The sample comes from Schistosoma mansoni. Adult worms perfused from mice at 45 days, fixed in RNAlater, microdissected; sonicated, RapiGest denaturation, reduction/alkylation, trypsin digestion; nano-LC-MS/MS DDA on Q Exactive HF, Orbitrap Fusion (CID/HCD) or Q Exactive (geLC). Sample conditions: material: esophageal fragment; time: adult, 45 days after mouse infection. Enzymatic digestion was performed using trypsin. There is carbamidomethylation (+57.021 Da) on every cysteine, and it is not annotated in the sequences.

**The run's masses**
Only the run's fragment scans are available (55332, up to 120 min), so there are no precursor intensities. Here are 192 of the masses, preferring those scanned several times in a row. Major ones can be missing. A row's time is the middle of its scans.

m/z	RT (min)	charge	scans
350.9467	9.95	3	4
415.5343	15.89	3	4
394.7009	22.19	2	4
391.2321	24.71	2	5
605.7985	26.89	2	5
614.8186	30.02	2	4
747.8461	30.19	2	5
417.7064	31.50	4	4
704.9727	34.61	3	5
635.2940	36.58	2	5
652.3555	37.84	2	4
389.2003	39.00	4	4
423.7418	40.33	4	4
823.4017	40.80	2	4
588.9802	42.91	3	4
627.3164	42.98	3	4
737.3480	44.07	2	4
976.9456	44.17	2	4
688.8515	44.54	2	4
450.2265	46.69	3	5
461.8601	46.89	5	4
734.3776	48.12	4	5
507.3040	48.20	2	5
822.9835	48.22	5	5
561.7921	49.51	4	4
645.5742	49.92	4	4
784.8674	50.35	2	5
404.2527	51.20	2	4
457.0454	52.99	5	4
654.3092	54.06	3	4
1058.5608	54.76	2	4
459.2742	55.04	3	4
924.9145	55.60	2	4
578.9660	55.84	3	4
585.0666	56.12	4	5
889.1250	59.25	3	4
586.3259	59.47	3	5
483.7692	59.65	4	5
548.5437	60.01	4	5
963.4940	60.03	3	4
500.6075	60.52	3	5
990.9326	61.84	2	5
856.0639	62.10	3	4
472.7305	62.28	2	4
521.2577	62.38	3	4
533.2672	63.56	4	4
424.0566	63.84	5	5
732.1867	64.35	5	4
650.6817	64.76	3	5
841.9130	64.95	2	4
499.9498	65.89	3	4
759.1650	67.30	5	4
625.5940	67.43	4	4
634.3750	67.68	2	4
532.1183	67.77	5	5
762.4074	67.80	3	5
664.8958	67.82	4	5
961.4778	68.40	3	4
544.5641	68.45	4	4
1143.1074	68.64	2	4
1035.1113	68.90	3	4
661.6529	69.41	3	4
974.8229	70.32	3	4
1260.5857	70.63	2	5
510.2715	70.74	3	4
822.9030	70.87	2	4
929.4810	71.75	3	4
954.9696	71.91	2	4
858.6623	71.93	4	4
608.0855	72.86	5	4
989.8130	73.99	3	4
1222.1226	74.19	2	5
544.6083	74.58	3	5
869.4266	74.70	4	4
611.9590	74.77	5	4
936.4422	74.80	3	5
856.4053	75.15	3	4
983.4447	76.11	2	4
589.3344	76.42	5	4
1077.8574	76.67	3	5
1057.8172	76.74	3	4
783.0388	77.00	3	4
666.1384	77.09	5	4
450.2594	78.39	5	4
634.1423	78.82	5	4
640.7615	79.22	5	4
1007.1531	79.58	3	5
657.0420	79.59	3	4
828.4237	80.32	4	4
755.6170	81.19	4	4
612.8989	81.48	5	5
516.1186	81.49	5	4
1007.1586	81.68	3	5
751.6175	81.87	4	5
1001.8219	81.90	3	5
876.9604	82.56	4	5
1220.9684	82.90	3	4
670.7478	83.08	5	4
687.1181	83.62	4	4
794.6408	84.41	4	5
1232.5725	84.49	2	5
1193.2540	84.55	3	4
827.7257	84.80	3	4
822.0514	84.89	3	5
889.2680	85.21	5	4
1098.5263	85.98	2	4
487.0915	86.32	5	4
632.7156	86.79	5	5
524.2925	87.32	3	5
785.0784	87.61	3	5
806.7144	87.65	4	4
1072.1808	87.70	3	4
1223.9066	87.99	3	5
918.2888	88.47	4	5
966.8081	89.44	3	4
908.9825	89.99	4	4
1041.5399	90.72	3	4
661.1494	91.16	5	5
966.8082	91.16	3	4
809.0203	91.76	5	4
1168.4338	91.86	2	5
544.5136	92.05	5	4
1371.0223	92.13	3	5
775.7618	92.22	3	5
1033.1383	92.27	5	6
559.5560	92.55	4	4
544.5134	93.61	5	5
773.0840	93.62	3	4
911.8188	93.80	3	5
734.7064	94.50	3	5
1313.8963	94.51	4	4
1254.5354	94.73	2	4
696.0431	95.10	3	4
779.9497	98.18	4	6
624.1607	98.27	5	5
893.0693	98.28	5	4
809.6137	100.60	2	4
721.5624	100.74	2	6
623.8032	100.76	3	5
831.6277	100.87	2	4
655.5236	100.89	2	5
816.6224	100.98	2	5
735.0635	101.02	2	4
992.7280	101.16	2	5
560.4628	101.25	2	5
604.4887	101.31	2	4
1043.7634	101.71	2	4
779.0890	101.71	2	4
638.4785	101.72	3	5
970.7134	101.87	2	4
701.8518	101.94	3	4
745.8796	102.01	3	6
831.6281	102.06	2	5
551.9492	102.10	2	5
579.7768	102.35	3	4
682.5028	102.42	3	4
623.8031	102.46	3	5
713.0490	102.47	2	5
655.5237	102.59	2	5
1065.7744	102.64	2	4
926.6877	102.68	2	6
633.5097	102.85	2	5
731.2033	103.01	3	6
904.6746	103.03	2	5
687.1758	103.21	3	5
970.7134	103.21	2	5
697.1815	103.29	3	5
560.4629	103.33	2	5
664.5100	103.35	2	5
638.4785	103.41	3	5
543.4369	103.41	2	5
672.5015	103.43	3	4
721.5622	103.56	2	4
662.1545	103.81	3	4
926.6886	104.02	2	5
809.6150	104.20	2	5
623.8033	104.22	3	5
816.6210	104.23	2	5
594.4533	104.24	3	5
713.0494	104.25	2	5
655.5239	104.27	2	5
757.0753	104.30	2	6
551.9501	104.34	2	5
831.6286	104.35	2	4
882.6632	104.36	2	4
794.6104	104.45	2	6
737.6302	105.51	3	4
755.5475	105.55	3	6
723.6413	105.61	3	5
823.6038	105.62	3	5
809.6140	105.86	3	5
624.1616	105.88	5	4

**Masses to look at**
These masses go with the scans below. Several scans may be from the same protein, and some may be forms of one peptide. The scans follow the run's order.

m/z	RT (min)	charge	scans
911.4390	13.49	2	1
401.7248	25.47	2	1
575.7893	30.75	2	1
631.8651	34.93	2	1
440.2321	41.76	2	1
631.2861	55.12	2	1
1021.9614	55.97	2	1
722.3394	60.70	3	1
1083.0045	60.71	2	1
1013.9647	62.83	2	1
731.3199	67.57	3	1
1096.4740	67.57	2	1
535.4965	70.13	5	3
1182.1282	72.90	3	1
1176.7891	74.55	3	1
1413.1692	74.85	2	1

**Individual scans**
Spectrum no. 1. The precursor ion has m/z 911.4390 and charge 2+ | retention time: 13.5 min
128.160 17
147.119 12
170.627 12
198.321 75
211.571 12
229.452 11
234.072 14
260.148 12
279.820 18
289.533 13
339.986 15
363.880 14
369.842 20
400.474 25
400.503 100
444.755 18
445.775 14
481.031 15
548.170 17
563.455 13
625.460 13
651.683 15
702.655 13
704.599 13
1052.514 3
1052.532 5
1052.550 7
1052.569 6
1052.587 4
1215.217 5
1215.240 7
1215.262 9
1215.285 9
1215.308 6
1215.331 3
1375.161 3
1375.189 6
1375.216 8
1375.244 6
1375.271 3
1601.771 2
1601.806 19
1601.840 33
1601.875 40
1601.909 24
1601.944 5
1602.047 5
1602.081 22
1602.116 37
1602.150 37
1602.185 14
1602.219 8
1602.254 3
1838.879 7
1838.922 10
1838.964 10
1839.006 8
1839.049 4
Leading candidate: no reliable match

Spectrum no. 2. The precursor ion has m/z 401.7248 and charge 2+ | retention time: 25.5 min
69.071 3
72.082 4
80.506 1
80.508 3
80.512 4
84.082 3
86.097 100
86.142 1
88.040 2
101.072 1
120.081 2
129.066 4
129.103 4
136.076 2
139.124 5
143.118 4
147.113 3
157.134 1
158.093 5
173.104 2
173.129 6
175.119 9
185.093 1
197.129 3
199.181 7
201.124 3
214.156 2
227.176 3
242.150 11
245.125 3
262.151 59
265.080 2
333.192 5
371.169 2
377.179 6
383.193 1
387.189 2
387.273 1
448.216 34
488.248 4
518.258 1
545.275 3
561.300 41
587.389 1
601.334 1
Leading candidate: AGIIADSR
Confidence: 99%
Matched peaks: 86.097 imm L/I; 88.040 imm D; 101.072 a2; 129.066 b2; 158.093 y1-NH3; 175.119 y1; 199.181 int. II-CO; 214.156 a3; 227.176 int. II; 242.150 b3; 245.125 y2-NH3; 262.151 y2; 377.179 y3; 387.189 int. IADS; 448.216 y4; 561.300 y5

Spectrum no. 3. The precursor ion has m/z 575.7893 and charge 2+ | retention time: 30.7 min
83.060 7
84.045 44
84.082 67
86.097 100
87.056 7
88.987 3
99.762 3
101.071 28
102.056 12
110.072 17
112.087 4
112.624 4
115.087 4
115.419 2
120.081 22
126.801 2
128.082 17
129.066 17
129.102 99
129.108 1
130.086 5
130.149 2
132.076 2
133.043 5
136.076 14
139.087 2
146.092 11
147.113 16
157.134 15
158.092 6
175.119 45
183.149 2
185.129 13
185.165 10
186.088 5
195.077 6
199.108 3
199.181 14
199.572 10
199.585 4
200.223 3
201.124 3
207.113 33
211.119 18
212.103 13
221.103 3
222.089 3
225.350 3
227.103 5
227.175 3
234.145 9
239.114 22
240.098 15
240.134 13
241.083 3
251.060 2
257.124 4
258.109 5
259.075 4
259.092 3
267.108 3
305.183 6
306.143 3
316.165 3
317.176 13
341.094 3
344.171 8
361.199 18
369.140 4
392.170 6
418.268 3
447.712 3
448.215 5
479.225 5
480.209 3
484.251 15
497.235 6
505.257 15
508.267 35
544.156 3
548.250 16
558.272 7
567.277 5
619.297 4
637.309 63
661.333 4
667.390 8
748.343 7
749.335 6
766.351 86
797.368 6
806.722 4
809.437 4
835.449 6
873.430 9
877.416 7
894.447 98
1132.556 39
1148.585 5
Leading candidate: QQKEEFWR
Confidence: 90%
Matched peaks: 84.045 imm E-H2O; 84.082 imm K-NH3; 101.071 a1; 102.056 imm E; 112.087 imm R-NH3; 120.081 imm F; 158.092 y1-NH3; 175.119 y1; 239.114 b2-H2O; 240.098 b2-NH3; 257.124 b2; 344.171 y2-NH3; 361.199 y2; 497.235 b4-NH3; 508.267 y3; 567.277 p-NH3 2+; 619.297 y4-H2O; 637.309 y4; 748.343 y5-H2O; 766.351 y5; 877.416 y6-NH3; 894.447 y6

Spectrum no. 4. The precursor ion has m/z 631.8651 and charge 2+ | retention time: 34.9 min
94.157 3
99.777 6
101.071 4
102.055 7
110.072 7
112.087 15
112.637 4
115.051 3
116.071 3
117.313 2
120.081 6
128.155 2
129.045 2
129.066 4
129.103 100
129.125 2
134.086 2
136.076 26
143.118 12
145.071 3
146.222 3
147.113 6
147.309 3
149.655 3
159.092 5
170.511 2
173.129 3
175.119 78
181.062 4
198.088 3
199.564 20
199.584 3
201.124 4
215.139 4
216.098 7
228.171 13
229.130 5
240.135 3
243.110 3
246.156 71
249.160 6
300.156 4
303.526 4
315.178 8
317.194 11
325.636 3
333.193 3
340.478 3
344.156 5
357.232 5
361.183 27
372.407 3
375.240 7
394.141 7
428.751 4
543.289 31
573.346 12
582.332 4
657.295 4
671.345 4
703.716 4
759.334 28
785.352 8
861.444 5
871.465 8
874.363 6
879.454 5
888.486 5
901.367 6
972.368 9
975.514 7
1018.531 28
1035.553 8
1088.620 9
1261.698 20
Leading candidate: VKFTVDELRR
Confidence: 98%
Matched peaks: 102.055 imm E; 112.087 imm R-NH3; 120.081 imm F; 175.119 y1; 228.171 b2; 357.232 b3-H2O; 375.240 b3; 573.346 y4; 582.332 y9 2+; 671.345 y5-NH3; 871.465 y7-NH3; 888.486 y7; 1018.531 y8-NH3; 1035.553 y8; 1088.620 b9

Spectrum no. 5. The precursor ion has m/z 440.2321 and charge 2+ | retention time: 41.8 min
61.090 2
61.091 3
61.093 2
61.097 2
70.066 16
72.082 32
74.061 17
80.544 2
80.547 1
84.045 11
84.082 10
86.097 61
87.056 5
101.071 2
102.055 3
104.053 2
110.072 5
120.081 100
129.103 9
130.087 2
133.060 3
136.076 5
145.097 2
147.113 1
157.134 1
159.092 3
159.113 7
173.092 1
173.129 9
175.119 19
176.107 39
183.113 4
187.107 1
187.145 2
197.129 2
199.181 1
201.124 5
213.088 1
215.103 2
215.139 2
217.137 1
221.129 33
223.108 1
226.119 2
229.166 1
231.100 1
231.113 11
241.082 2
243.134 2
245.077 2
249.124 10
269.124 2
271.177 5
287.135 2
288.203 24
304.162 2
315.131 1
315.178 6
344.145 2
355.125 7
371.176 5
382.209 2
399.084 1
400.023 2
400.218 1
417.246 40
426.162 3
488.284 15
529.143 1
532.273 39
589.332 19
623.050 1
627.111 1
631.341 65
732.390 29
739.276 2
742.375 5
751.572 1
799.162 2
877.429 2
Leading candidate: FTVDELR
Confidence: 99%
Matched peaks: 72.082 imm V; 74.061 imm T; 84.045 imm E-H2O; 86.097 imm L/I; 102.055 imm E; 120.081 imm F; 173.129 int. TV-CO; 175.119 y1; 183.113 int. TV-H2O; 187.107 int. VD-CO; 201.124 int. TV; 215.103 int. VD; 215.139 int. EL-CO; 221.129 a2; 231.113 b2-H2O; 243.134 int. EL; 245.077 int. DE; 249.124 b2; 271.177 y2-NH3; 288.203 y2; 344.145 int. VDE; 400.218 y3-NH3; 417.246 y3; 532.273 y4; 631.341 y5; 732.390 y6

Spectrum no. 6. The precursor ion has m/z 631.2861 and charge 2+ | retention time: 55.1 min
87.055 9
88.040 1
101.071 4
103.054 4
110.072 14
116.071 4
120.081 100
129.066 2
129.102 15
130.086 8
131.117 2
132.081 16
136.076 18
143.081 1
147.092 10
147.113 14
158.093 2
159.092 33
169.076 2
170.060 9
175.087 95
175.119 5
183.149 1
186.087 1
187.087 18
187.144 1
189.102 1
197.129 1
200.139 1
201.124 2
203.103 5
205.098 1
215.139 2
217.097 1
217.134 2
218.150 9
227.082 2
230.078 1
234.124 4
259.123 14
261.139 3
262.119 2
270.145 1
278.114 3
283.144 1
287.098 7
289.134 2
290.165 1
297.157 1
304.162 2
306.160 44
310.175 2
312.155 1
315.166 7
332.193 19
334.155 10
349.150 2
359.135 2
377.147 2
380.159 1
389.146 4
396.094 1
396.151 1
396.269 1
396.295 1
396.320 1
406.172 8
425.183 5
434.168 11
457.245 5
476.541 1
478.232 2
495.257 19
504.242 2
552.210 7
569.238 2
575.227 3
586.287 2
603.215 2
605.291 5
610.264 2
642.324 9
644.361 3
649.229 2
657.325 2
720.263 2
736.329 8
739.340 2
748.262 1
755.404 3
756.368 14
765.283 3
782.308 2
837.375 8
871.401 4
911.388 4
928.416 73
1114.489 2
Leading candidate: FWGDNFYNAK
Confidence: 99%
Matched peaks: 87.055 imm N; 88.040 imm D; 120.081 imm F; 129.102 y1-H2O; 130.086 y1-NH3; 136.076 imm Y; 147.113 y1; 158.093 int. NA-CO; 159.092 imm W; 186.087 int. NA; 200.139 y2-H2O; 201.124 y2-NH3; 218.150 y2; 230.078 int. DN; 234.124 int. NF-CO; 262.119 int. NF; 278.114 int. YN; 287.098 int. GDN; 306.160 a2; 315.166 y3-NH3; 332.193 y3; 334.155 b2; 349.150 int. YNA; 359.135 int. WGD; 377.147 int. DNF; 425.183 int. NFY; 434.168 int. GDNF; 478.232 y4-NH3; 495.257 y4; 603.215 b5-NH3; 642.324 y5; 739.340 y6-NH3; 756.368 y6; 871.401 y7; 911.388 y8-NH3; 928.416 y8; 1114.489 y9

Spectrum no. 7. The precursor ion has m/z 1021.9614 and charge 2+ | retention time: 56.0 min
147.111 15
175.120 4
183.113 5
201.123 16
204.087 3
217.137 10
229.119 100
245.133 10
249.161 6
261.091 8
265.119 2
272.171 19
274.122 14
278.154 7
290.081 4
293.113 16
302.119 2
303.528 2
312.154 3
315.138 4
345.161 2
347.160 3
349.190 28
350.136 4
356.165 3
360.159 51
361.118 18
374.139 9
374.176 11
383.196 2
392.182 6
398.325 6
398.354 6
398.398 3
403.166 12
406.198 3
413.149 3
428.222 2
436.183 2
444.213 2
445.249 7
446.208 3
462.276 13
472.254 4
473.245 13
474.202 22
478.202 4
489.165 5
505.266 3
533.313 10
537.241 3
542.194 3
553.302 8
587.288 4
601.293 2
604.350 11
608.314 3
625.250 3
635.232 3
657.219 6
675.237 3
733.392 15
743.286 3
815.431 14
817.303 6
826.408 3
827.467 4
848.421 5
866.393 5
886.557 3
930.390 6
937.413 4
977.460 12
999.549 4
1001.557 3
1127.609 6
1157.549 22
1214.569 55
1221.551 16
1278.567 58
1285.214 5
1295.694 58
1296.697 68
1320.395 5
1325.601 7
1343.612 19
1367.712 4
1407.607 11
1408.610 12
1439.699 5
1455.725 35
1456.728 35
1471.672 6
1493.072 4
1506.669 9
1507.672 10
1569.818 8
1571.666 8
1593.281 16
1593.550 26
Leading candidate: VEMLYEGPM(+15.99)EDEAAIAMK
Confidence: 99%
Matched peaks: 147.111 y1; 201.123 a2; 229.119 b2; 278.154 y2; 302.119 int. GPM(+15.99); 349.190 y3; 350.136 int. YEG; 356.165 int. EML-H2O; 360.159 b3; 374.139 int. PM(+15.99)E; 374.176 int. EML; 406.198 int. LYE; 445.249 y4-NH3; 462.276 y4; 473.245 b4; 489.165 int. PM(+15.99)ED; 533.313 y5; 537.241 int. EMLY; 604.350 y6; 733.392 y7; 848.421 y8; 977.460 y9; 1157.549 y11-CH4SO; 1214.569 y12-CH4SO; 1221.551 y11; 1278.567 y12; 1343.612 y13-CH4SO; 1407.607 y13; 1408.610 y13 13C

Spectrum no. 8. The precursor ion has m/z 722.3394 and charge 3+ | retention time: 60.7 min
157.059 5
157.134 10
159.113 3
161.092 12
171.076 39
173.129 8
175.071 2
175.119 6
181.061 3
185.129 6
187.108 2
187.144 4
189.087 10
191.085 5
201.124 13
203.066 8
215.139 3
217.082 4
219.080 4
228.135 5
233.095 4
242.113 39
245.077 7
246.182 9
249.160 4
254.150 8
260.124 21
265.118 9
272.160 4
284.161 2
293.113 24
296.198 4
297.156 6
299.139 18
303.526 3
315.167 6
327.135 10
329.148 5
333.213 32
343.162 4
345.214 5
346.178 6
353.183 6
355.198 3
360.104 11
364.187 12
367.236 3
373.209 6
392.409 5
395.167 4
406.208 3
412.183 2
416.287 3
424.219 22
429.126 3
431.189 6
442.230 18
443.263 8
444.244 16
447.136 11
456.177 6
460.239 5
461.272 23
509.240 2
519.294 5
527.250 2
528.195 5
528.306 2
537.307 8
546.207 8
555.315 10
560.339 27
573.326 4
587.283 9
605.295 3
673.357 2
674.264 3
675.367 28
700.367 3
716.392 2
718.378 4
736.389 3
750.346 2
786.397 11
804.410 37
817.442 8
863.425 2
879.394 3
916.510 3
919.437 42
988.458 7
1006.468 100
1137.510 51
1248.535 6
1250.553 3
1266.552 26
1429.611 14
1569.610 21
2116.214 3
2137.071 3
Leading candidate: STAISLYYEMSDEDVQSVK
Confidence: 99%
Matched peaks: 157.134 int. AI-CO; 159.113 int. SV-CO; 161.092 a2; 171.076 b2-H2O; 173.129 int. IS-CO; 175.071 int. SD-CO; 185.129 int. AI; 187.108 int. SV; 189.087 b2; 191.085 int. MS-CO; 201.124 int. IS; 203.066 int. SD; 217.082 int. DE-CO; 219.080 int. MS; 228.135 int. VQ; 242.113 b3-H2O; 245.077 int. DE; 246.182 y2; 260.124 b3; 265.118 int. YE-CO; 272.160 y5-NH3 2+; 293.113 int. YE; 297.156 int. VQS-H2O; 299.139 int. YY-CO; 315.167 int. VQS; 327.135 int. YY; 333.213 y3; 343.162 int. DVQ; 345.214 a4; 346.178 int. SLY-H2O; 355.198 b4-H2O; 360.104 int. DED; 364.187 int. SLY; 373.209 b4; 442.230 b5-H2O; 443.263 y4-H2O; 444.244 y4-NH3; 447.136 int. SDED; 456.177 int. YYE; 460.239 b5; 461.272 y4; 527.250 int. SLYY; 555.315 b6-H2O; 560.339 y5; 573.326 b6; 675.367 y6; 718.378 b7-H2O; 736.389 b7; 786.397 y7-H2O; 804.410 y7; 919.437 y8; 988.458 y9-H2O; 1006.468 y9; 1137.510 y10; 1248.535 y11-H2O; 1266.552 y11; 1429.611 y12

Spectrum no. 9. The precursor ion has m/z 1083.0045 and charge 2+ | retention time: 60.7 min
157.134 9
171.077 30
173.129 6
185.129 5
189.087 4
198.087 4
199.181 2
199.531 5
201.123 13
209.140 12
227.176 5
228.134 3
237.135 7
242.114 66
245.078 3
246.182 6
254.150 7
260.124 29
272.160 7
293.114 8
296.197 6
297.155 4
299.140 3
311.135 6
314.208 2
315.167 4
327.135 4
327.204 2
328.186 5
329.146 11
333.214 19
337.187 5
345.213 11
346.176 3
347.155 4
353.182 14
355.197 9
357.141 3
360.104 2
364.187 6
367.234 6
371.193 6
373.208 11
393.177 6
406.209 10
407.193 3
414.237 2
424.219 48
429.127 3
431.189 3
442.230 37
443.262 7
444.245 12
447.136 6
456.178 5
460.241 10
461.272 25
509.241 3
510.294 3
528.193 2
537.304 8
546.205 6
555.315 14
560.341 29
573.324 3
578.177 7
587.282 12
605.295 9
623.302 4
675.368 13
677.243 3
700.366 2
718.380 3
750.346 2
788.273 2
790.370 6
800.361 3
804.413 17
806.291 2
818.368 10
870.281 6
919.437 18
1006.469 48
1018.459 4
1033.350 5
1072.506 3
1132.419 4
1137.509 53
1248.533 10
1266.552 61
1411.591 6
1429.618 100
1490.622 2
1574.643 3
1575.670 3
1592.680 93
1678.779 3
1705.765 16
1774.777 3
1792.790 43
The same neutral mass as scan 8, in a different charge state and at about the same time. Recurring here: that scan's y5, y6, y7, y8, y9, y10, y11 and y12.
Leading candidate: STAISLYYEMSDEDVQSVK
Confidence: 99%
Matched peaks: 157.134 int. AI-CO; 171.077 b2-H2O; 173.129 int. IS-CO; 185.129 int. AI; 189.087 b2; 201.123 int. IS; 228.134 int. VQ; 242.114 b3-H2O; 245.078 int. DE; 246.182 y2; 254.150 int. AIS-H2O; 260.124 b3; 272.160 int. AIS; 293.114 int. YE; 296.197 int. ISL-H2O; 297.155 int. VQS-H2O; 299.140 int. YY-CO; 314.208 int. ISL; 315.167 int. VQS; 327.135 int. YY; 333.214 y3; 345.213 a4; 346.176 int. SLY-H2O; 355.197 b4-H2O; 360.104 int. DED; 364.187 int. SLY; 373.208 b4; 414.237 int. VQSV; 442.230 b5-H2O; 443.262 y4-H2O; 444.245 y4-NH3; 447.136 int. SDED; 456.178 int. YYE; 460.241 b5; 461.272 y4; 555.315 b6-H2O; 560.341 y5; 573.324 b6; 675.368 y6; 718.380 b7-H2O; 804.413 y7; 919.437 y8; 1006.469 y9; 1137.509 y10; 1248.533 y11-H2O; 1266.552 y11; 1429.618 y12; 1592.680 y13; 1705.765 y14; 1774.777 y15-H2O; 1792.790 y15

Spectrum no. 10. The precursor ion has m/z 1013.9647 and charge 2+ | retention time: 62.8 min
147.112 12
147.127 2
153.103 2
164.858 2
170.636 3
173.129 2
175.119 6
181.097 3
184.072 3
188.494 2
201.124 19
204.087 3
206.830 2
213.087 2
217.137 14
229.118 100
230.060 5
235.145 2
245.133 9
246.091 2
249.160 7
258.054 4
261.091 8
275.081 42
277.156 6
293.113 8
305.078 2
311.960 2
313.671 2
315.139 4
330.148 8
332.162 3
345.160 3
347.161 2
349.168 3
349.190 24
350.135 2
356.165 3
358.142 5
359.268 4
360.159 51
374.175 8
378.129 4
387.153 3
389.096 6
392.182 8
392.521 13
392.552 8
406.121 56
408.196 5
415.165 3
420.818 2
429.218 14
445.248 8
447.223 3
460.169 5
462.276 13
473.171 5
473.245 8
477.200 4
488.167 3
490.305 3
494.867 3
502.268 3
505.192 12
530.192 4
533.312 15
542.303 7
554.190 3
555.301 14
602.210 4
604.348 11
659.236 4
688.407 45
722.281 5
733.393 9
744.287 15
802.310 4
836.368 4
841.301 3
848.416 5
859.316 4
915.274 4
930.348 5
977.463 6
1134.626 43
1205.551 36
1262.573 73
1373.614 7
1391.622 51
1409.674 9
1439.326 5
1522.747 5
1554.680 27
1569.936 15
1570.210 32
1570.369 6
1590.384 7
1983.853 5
Compared with scan 7, this peptide measures about 15.99 Da lighter. Recurring here: that scan's y1, y3, y4, y5, y6, y7, y8 and y9. Moved by the same mass: scan 7's y11 to 1205.551, y12 to 1262.573, y13 to 1391.622.
Leading candidate: VEMLYEGPMEDEAAIAMK
Confidence: 99%
Matched peaks: 147.112 y1; 201.124 a2; 217.137 int. ML-CO; 229.118 b2; 245.133 int. ML; 249.160 int. LY-CO; 261.091 int. EM; 277.156 int. LY; 293.113 int. YE; 332.162 a3; 349.190 y3; 350.135 int. YEG; 356.165 int. EML-H2O; 358.142 int. PME; 360.159 b3; 374.175 int. EML; 387.153 int. DEAA; 408.196 int. MLY; 415.165 int. EGPM; 445.248 y4-NH3; 462.276 y4; 473.171 int. PMED; 473.245 b4; 533.312 y5; 602.210 int. PMEDE; 604.348 y6; 733.393 y7; 848.416 y8; 977.463 y9; 1205.551 y11; 1262.573 y12; 1373.614 y13-H2O; 1391.622 y13; 1554.680 y14

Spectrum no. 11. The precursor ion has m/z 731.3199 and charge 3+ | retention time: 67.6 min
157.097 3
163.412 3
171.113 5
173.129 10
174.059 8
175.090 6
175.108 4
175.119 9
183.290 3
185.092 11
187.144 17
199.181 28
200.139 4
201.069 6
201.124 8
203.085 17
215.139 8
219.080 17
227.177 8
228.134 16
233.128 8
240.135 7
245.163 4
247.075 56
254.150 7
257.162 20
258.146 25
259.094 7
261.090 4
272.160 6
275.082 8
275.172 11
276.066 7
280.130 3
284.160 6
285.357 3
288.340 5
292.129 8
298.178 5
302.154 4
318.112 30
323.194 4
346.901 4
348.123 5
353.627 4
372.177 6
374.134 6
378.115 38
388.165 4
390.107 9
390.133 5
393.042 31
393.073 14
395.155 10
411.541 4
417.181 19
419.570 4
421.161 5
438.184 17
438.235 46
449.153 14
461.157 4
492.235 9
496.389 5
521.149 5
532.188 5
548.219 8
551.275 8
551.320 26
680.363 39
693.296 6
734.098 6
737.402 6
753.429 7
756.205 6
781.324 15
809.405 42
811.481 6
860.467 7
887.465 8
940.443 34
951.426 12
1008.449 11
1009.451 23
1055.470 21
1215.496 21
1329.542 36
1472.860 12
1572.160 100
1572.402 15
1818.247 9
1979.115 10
Leading candidate: MDMAVTTLNCDMEELYQK
Confidence: 99%
Matched peaks: 219.080 a2; 247.075 b2; 254.150 int. AVT-H2O; 257.162 y2-H2O; 258.146 y2-NH3; 272.160 int. AVT; 275.172 y2; 302.154 int. MAV; 318.112 int. DMA; 372.177 int. EEL; 378.115 b3; 388.165 int. LNC; 390.107 int. NCD; 390.133 int. MEE; 417.181 int. DMAV; 438.235 y3; 449.153 b4; 521.149 int. NCDM; 548.219 b5; 551.320 y4; 680.363 y5; 809.405 y6; 940.443 y7; 1055.470 y8; 1215.496 y9; 1329.542 y10
Probably mixed in: ILNAGANVILTTGGIDDLCMK (3+), giving 227.177 b2; 438.184 y3; 753.429 b8; 781.324 y6; 951.426 y8; 1008.449 y9

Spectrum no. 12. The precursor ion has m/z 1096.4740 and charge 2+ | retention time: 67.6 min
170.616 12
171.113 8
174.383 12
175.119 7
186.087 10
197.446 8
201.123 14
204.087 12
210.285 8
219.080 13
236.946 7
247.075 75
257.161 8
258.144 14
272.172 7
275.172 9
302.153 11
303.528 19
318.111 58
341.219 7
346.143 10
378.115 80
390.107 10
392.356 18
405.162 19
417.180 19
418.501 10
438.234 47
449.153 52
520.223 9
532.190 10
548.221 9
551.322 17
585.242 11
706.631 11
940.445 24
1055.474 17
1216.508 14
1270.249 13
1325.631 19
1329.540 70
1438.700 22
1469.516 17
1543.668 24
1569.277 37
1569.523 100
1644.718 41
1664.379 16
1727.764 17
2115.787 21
Same neutral mass as scan 11, at another charge and at about the same time. Recurring here: scan 11's b4, b5, y2, y3, y4, y7, y8 and y10.
Leading candidate: MDMAVTTLNCDMEELYQK
Confidence: 99%
Matched peaks: 171.113 int. AV; 201.123 int. VT; 219.080 a2; 247.075 b2; 257.161 y2-H2O; 258.144 y2-NH3; 275.172 y2; 302.153 int. MAV; 318.111 int. DMA; 378.115 b3; 390.107 int. NCD; 417.180 int. DMAV; 438.234 y3; 449.153 b4; 520.223 a5; 548.221 b5; 551.322 y4; 940.445 y7; 1055.474 y8; 1329.540 y10; 1543.668 y12; 1644.718 y13

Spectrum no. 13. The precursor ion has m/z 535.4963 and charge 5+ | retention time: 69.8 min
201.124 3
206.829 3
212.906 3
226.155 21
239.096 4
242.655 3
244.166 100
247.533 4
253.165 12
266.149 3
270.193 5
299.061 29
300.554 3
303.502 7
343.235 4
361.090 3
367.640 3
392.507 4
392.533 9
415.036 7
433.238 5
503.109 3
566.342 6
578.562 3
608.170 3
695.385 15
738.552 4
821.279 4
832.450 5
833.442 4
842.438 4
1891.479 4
Leading candidate: LRPAQEHLAGFIHRYQNWLVPK
Confidence: 90%
Matched peaks: 226.155 y2-H2O; 244.166 y2; 253.165 b2-NH3; 270.193 b2; 343.235 y3; 566.342 b5; 695.385 b6; 832.450 b7

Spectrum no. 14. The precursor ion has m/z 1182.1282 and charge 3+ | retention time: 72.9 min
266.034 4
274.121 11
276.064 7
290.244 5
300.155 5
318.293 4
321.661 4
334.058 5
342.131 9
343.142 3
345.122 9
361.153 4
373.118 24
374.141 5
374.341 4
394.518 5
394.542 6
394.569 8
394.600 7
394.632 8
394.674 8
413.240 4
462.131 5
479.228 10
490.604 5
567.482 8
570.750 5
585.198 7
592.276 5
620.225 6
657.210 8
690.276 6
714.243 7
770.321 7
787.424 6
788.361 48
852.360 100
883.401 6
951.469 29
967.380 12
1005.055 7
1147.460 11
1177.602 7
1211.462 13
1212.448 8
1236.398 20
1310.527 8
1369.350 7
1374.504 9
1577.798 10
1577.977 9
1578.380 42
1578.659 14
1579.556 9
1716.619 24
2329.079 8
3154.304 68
Leading candidate: ICLSFDFICDGEPDCPDEYDEDPEM(+15.99)CTAK
Confidence: 90%
Matched peaks: 274.121 b2; 342.131 int. EPD; 343.142 int. CLS-H2O; 361.153 int. CLS; 373.118 int. PDC; 462.131 int. CDGE; 479.228 y4; 585.198 int. PDCPD; 714.243 int. PDCPDE; 788.361 y7-CH4SO; 852.360 y7; 883.401 b7; 967.380 y8; 1147.460 y10-CH4SO; 1211.462 y10; 1310.527 y11-CH4SO; 1374.504 y11; 1579.556 y26 2+

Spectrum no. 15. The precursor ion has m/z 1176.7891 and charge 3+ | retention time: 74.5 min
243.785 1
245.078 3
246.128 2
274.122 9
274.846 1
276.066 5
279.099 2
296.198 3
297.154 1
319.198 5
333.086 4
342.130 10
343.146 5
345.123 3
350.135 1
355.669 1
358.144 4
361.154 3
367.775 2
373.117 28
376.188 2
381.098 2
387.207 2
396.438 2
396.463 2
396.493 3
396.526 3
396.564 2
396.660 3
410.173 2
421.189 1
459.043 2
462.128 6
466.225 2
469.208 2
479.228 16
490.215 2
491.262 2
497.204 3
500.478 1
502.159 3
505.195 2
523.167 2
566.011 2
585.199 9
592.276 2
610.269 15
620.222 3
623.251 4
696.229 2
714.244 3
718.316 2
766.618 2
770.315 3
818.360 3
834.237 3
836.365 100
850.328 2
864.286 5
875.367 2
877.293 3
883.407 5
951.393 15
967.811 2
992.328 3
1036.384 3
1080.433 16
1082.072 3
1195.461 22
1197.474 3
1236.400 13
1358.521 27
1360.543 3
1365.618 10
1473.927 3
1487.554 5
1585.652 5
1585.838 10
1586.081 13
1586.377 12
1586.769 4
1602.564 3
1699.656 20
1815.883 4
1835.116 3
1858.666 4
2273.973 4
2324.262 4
Relative to scan 14, the neutral mass is about 16.02 Da lighter. Shared peaks include that scan's b2, b7 and y4. Moved by the same mass: that scan's y10 to 1195.461.
Leading candidate: ICLSFDFICDGEPDCPDEYDEDPEMCTAK
Confidence: 99%
Matched peaks: 245.078 int. DE; 246.128 a2; 274.122 b2; 276.066 int. CD; 279.099 int. YD; 319.198 y3; 333.086 int. CDG; 342.130 int. EPD; 350.135 int. SFD; 358.144 int. PEM; 361.154 y6-H2O 2+; 373.117 int. PDC; 376.188 int. DFI; 387.207 b3; 410.173 y7-NH3 2+; 421.189 int. FIC; 462.128 int. CDGE; 479.228 y4; 497.204 int. SFDF; 502.159 int. EPDC; 505.195 int. PDEY; 523.167 int. DEYD; 585.199 int. PDCPD; 610.269 y5; 620.222 int. PDEYD; 714.244 int. PDCPDE; 718.316 b6-H2O; 818.360 y7-H2O; 836.365 y7; 850.328 y14 2+; 883.407 b7; 951.393 y8; 1036.384 y17 2+; 1080.433 y9; 1195.461 y10; 1358.521 y11; 1699.656 y14

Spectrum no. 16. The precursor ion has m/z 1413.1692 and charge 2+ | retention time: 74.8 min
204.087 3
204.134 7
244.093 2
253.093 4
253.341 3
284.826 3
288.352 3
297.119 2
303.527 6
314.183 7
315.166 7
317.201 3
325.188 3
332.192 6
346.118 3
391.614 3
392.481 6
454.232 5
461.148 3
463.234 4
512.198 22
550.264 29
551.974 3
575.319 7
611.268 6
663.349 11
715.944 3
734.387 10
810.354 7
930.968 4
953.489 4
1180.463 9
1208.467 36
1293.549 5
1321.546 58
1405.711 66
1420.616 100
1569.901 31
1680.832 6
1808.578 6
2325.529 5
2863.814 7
Leading candidate: not identified

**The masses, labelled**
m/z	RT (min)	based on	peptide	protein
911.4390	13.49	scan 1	unassigned	-
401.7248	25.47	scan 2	AGIIADSR	Tr-type G domain-containing protein (A0A5K4F8X9)
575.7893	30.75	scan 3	QQKEEFWR	Prohormone-4 (G4LZA8)
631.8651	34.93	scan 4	VKFTVDELRR	Tr-type G domain-containing protein (A0A5K4F8X9)
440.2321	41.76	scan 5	FTVDELR	Tr-type G domain-containing protein (A0A5K4F8X9)
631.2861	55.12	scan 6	FWGDNFYNAK	Tr-type G domain-containing protein (A0A5K4F8X9)
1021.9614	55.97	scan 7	VEMLYEGPM(+15.99)EDEAAIAMK	Tr-type G domain-containing protein (A0A5K4F8X9)
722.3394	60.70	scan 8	STAISLYYEMSDEDVQSVK	Tr-type G domain-containing protein (A0A5K4F8X9)
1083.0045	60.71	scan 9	STAISLYYEMSDEDVQSVK	Tr-type G domain-containing protein (A0A5K4F8X9)
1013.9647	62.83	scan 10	VEMLYEGPMEDEAAIAMK	Tr-type G domain-containing protein (A0A5K4F8X9)
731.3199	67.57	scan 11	MDMAVTTLNCDMEELYQK	Tr-type G domain-containing protein (A0A5K4F8X9)
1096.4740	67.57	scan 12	MDMAVTTLNCDMEELYQK	Tr-type G domain-containing protein (A0A5K4F8X9)
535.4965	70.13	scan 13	LRPAQEHLAGFIHRYQNWLVPK	Prohormone-4 (G4LZA8)
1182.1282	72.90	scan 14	ICLSFDFICDGEPDCPDEYDEDPEM(+15.99)CTAK	Prohormone-4 (G4LZA8)
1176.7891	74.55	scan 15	ICLSFDFICDGEPDCPDEYDEDPEMCTAK	Prohormone-4 (G4LZA8)
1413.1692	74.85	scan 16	unassigned	-

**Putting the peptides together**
- Scans 2, 4, 5, 6, 7, 8, 9, 10, 11 and 12: 7 peptides of Tr-type G domain-containing protein (A0A5K4F8X9). These scans cover residues 2-11, 43-50, 72-90, 169-186, 255-264 and 361-378 of its 850 residues.
- Scans 3, 13, 14 and 15: 3 peptides of Prohormone-4 (G4LZA8). These scans cover residues 52-102 and 195-202 of its 214 residues.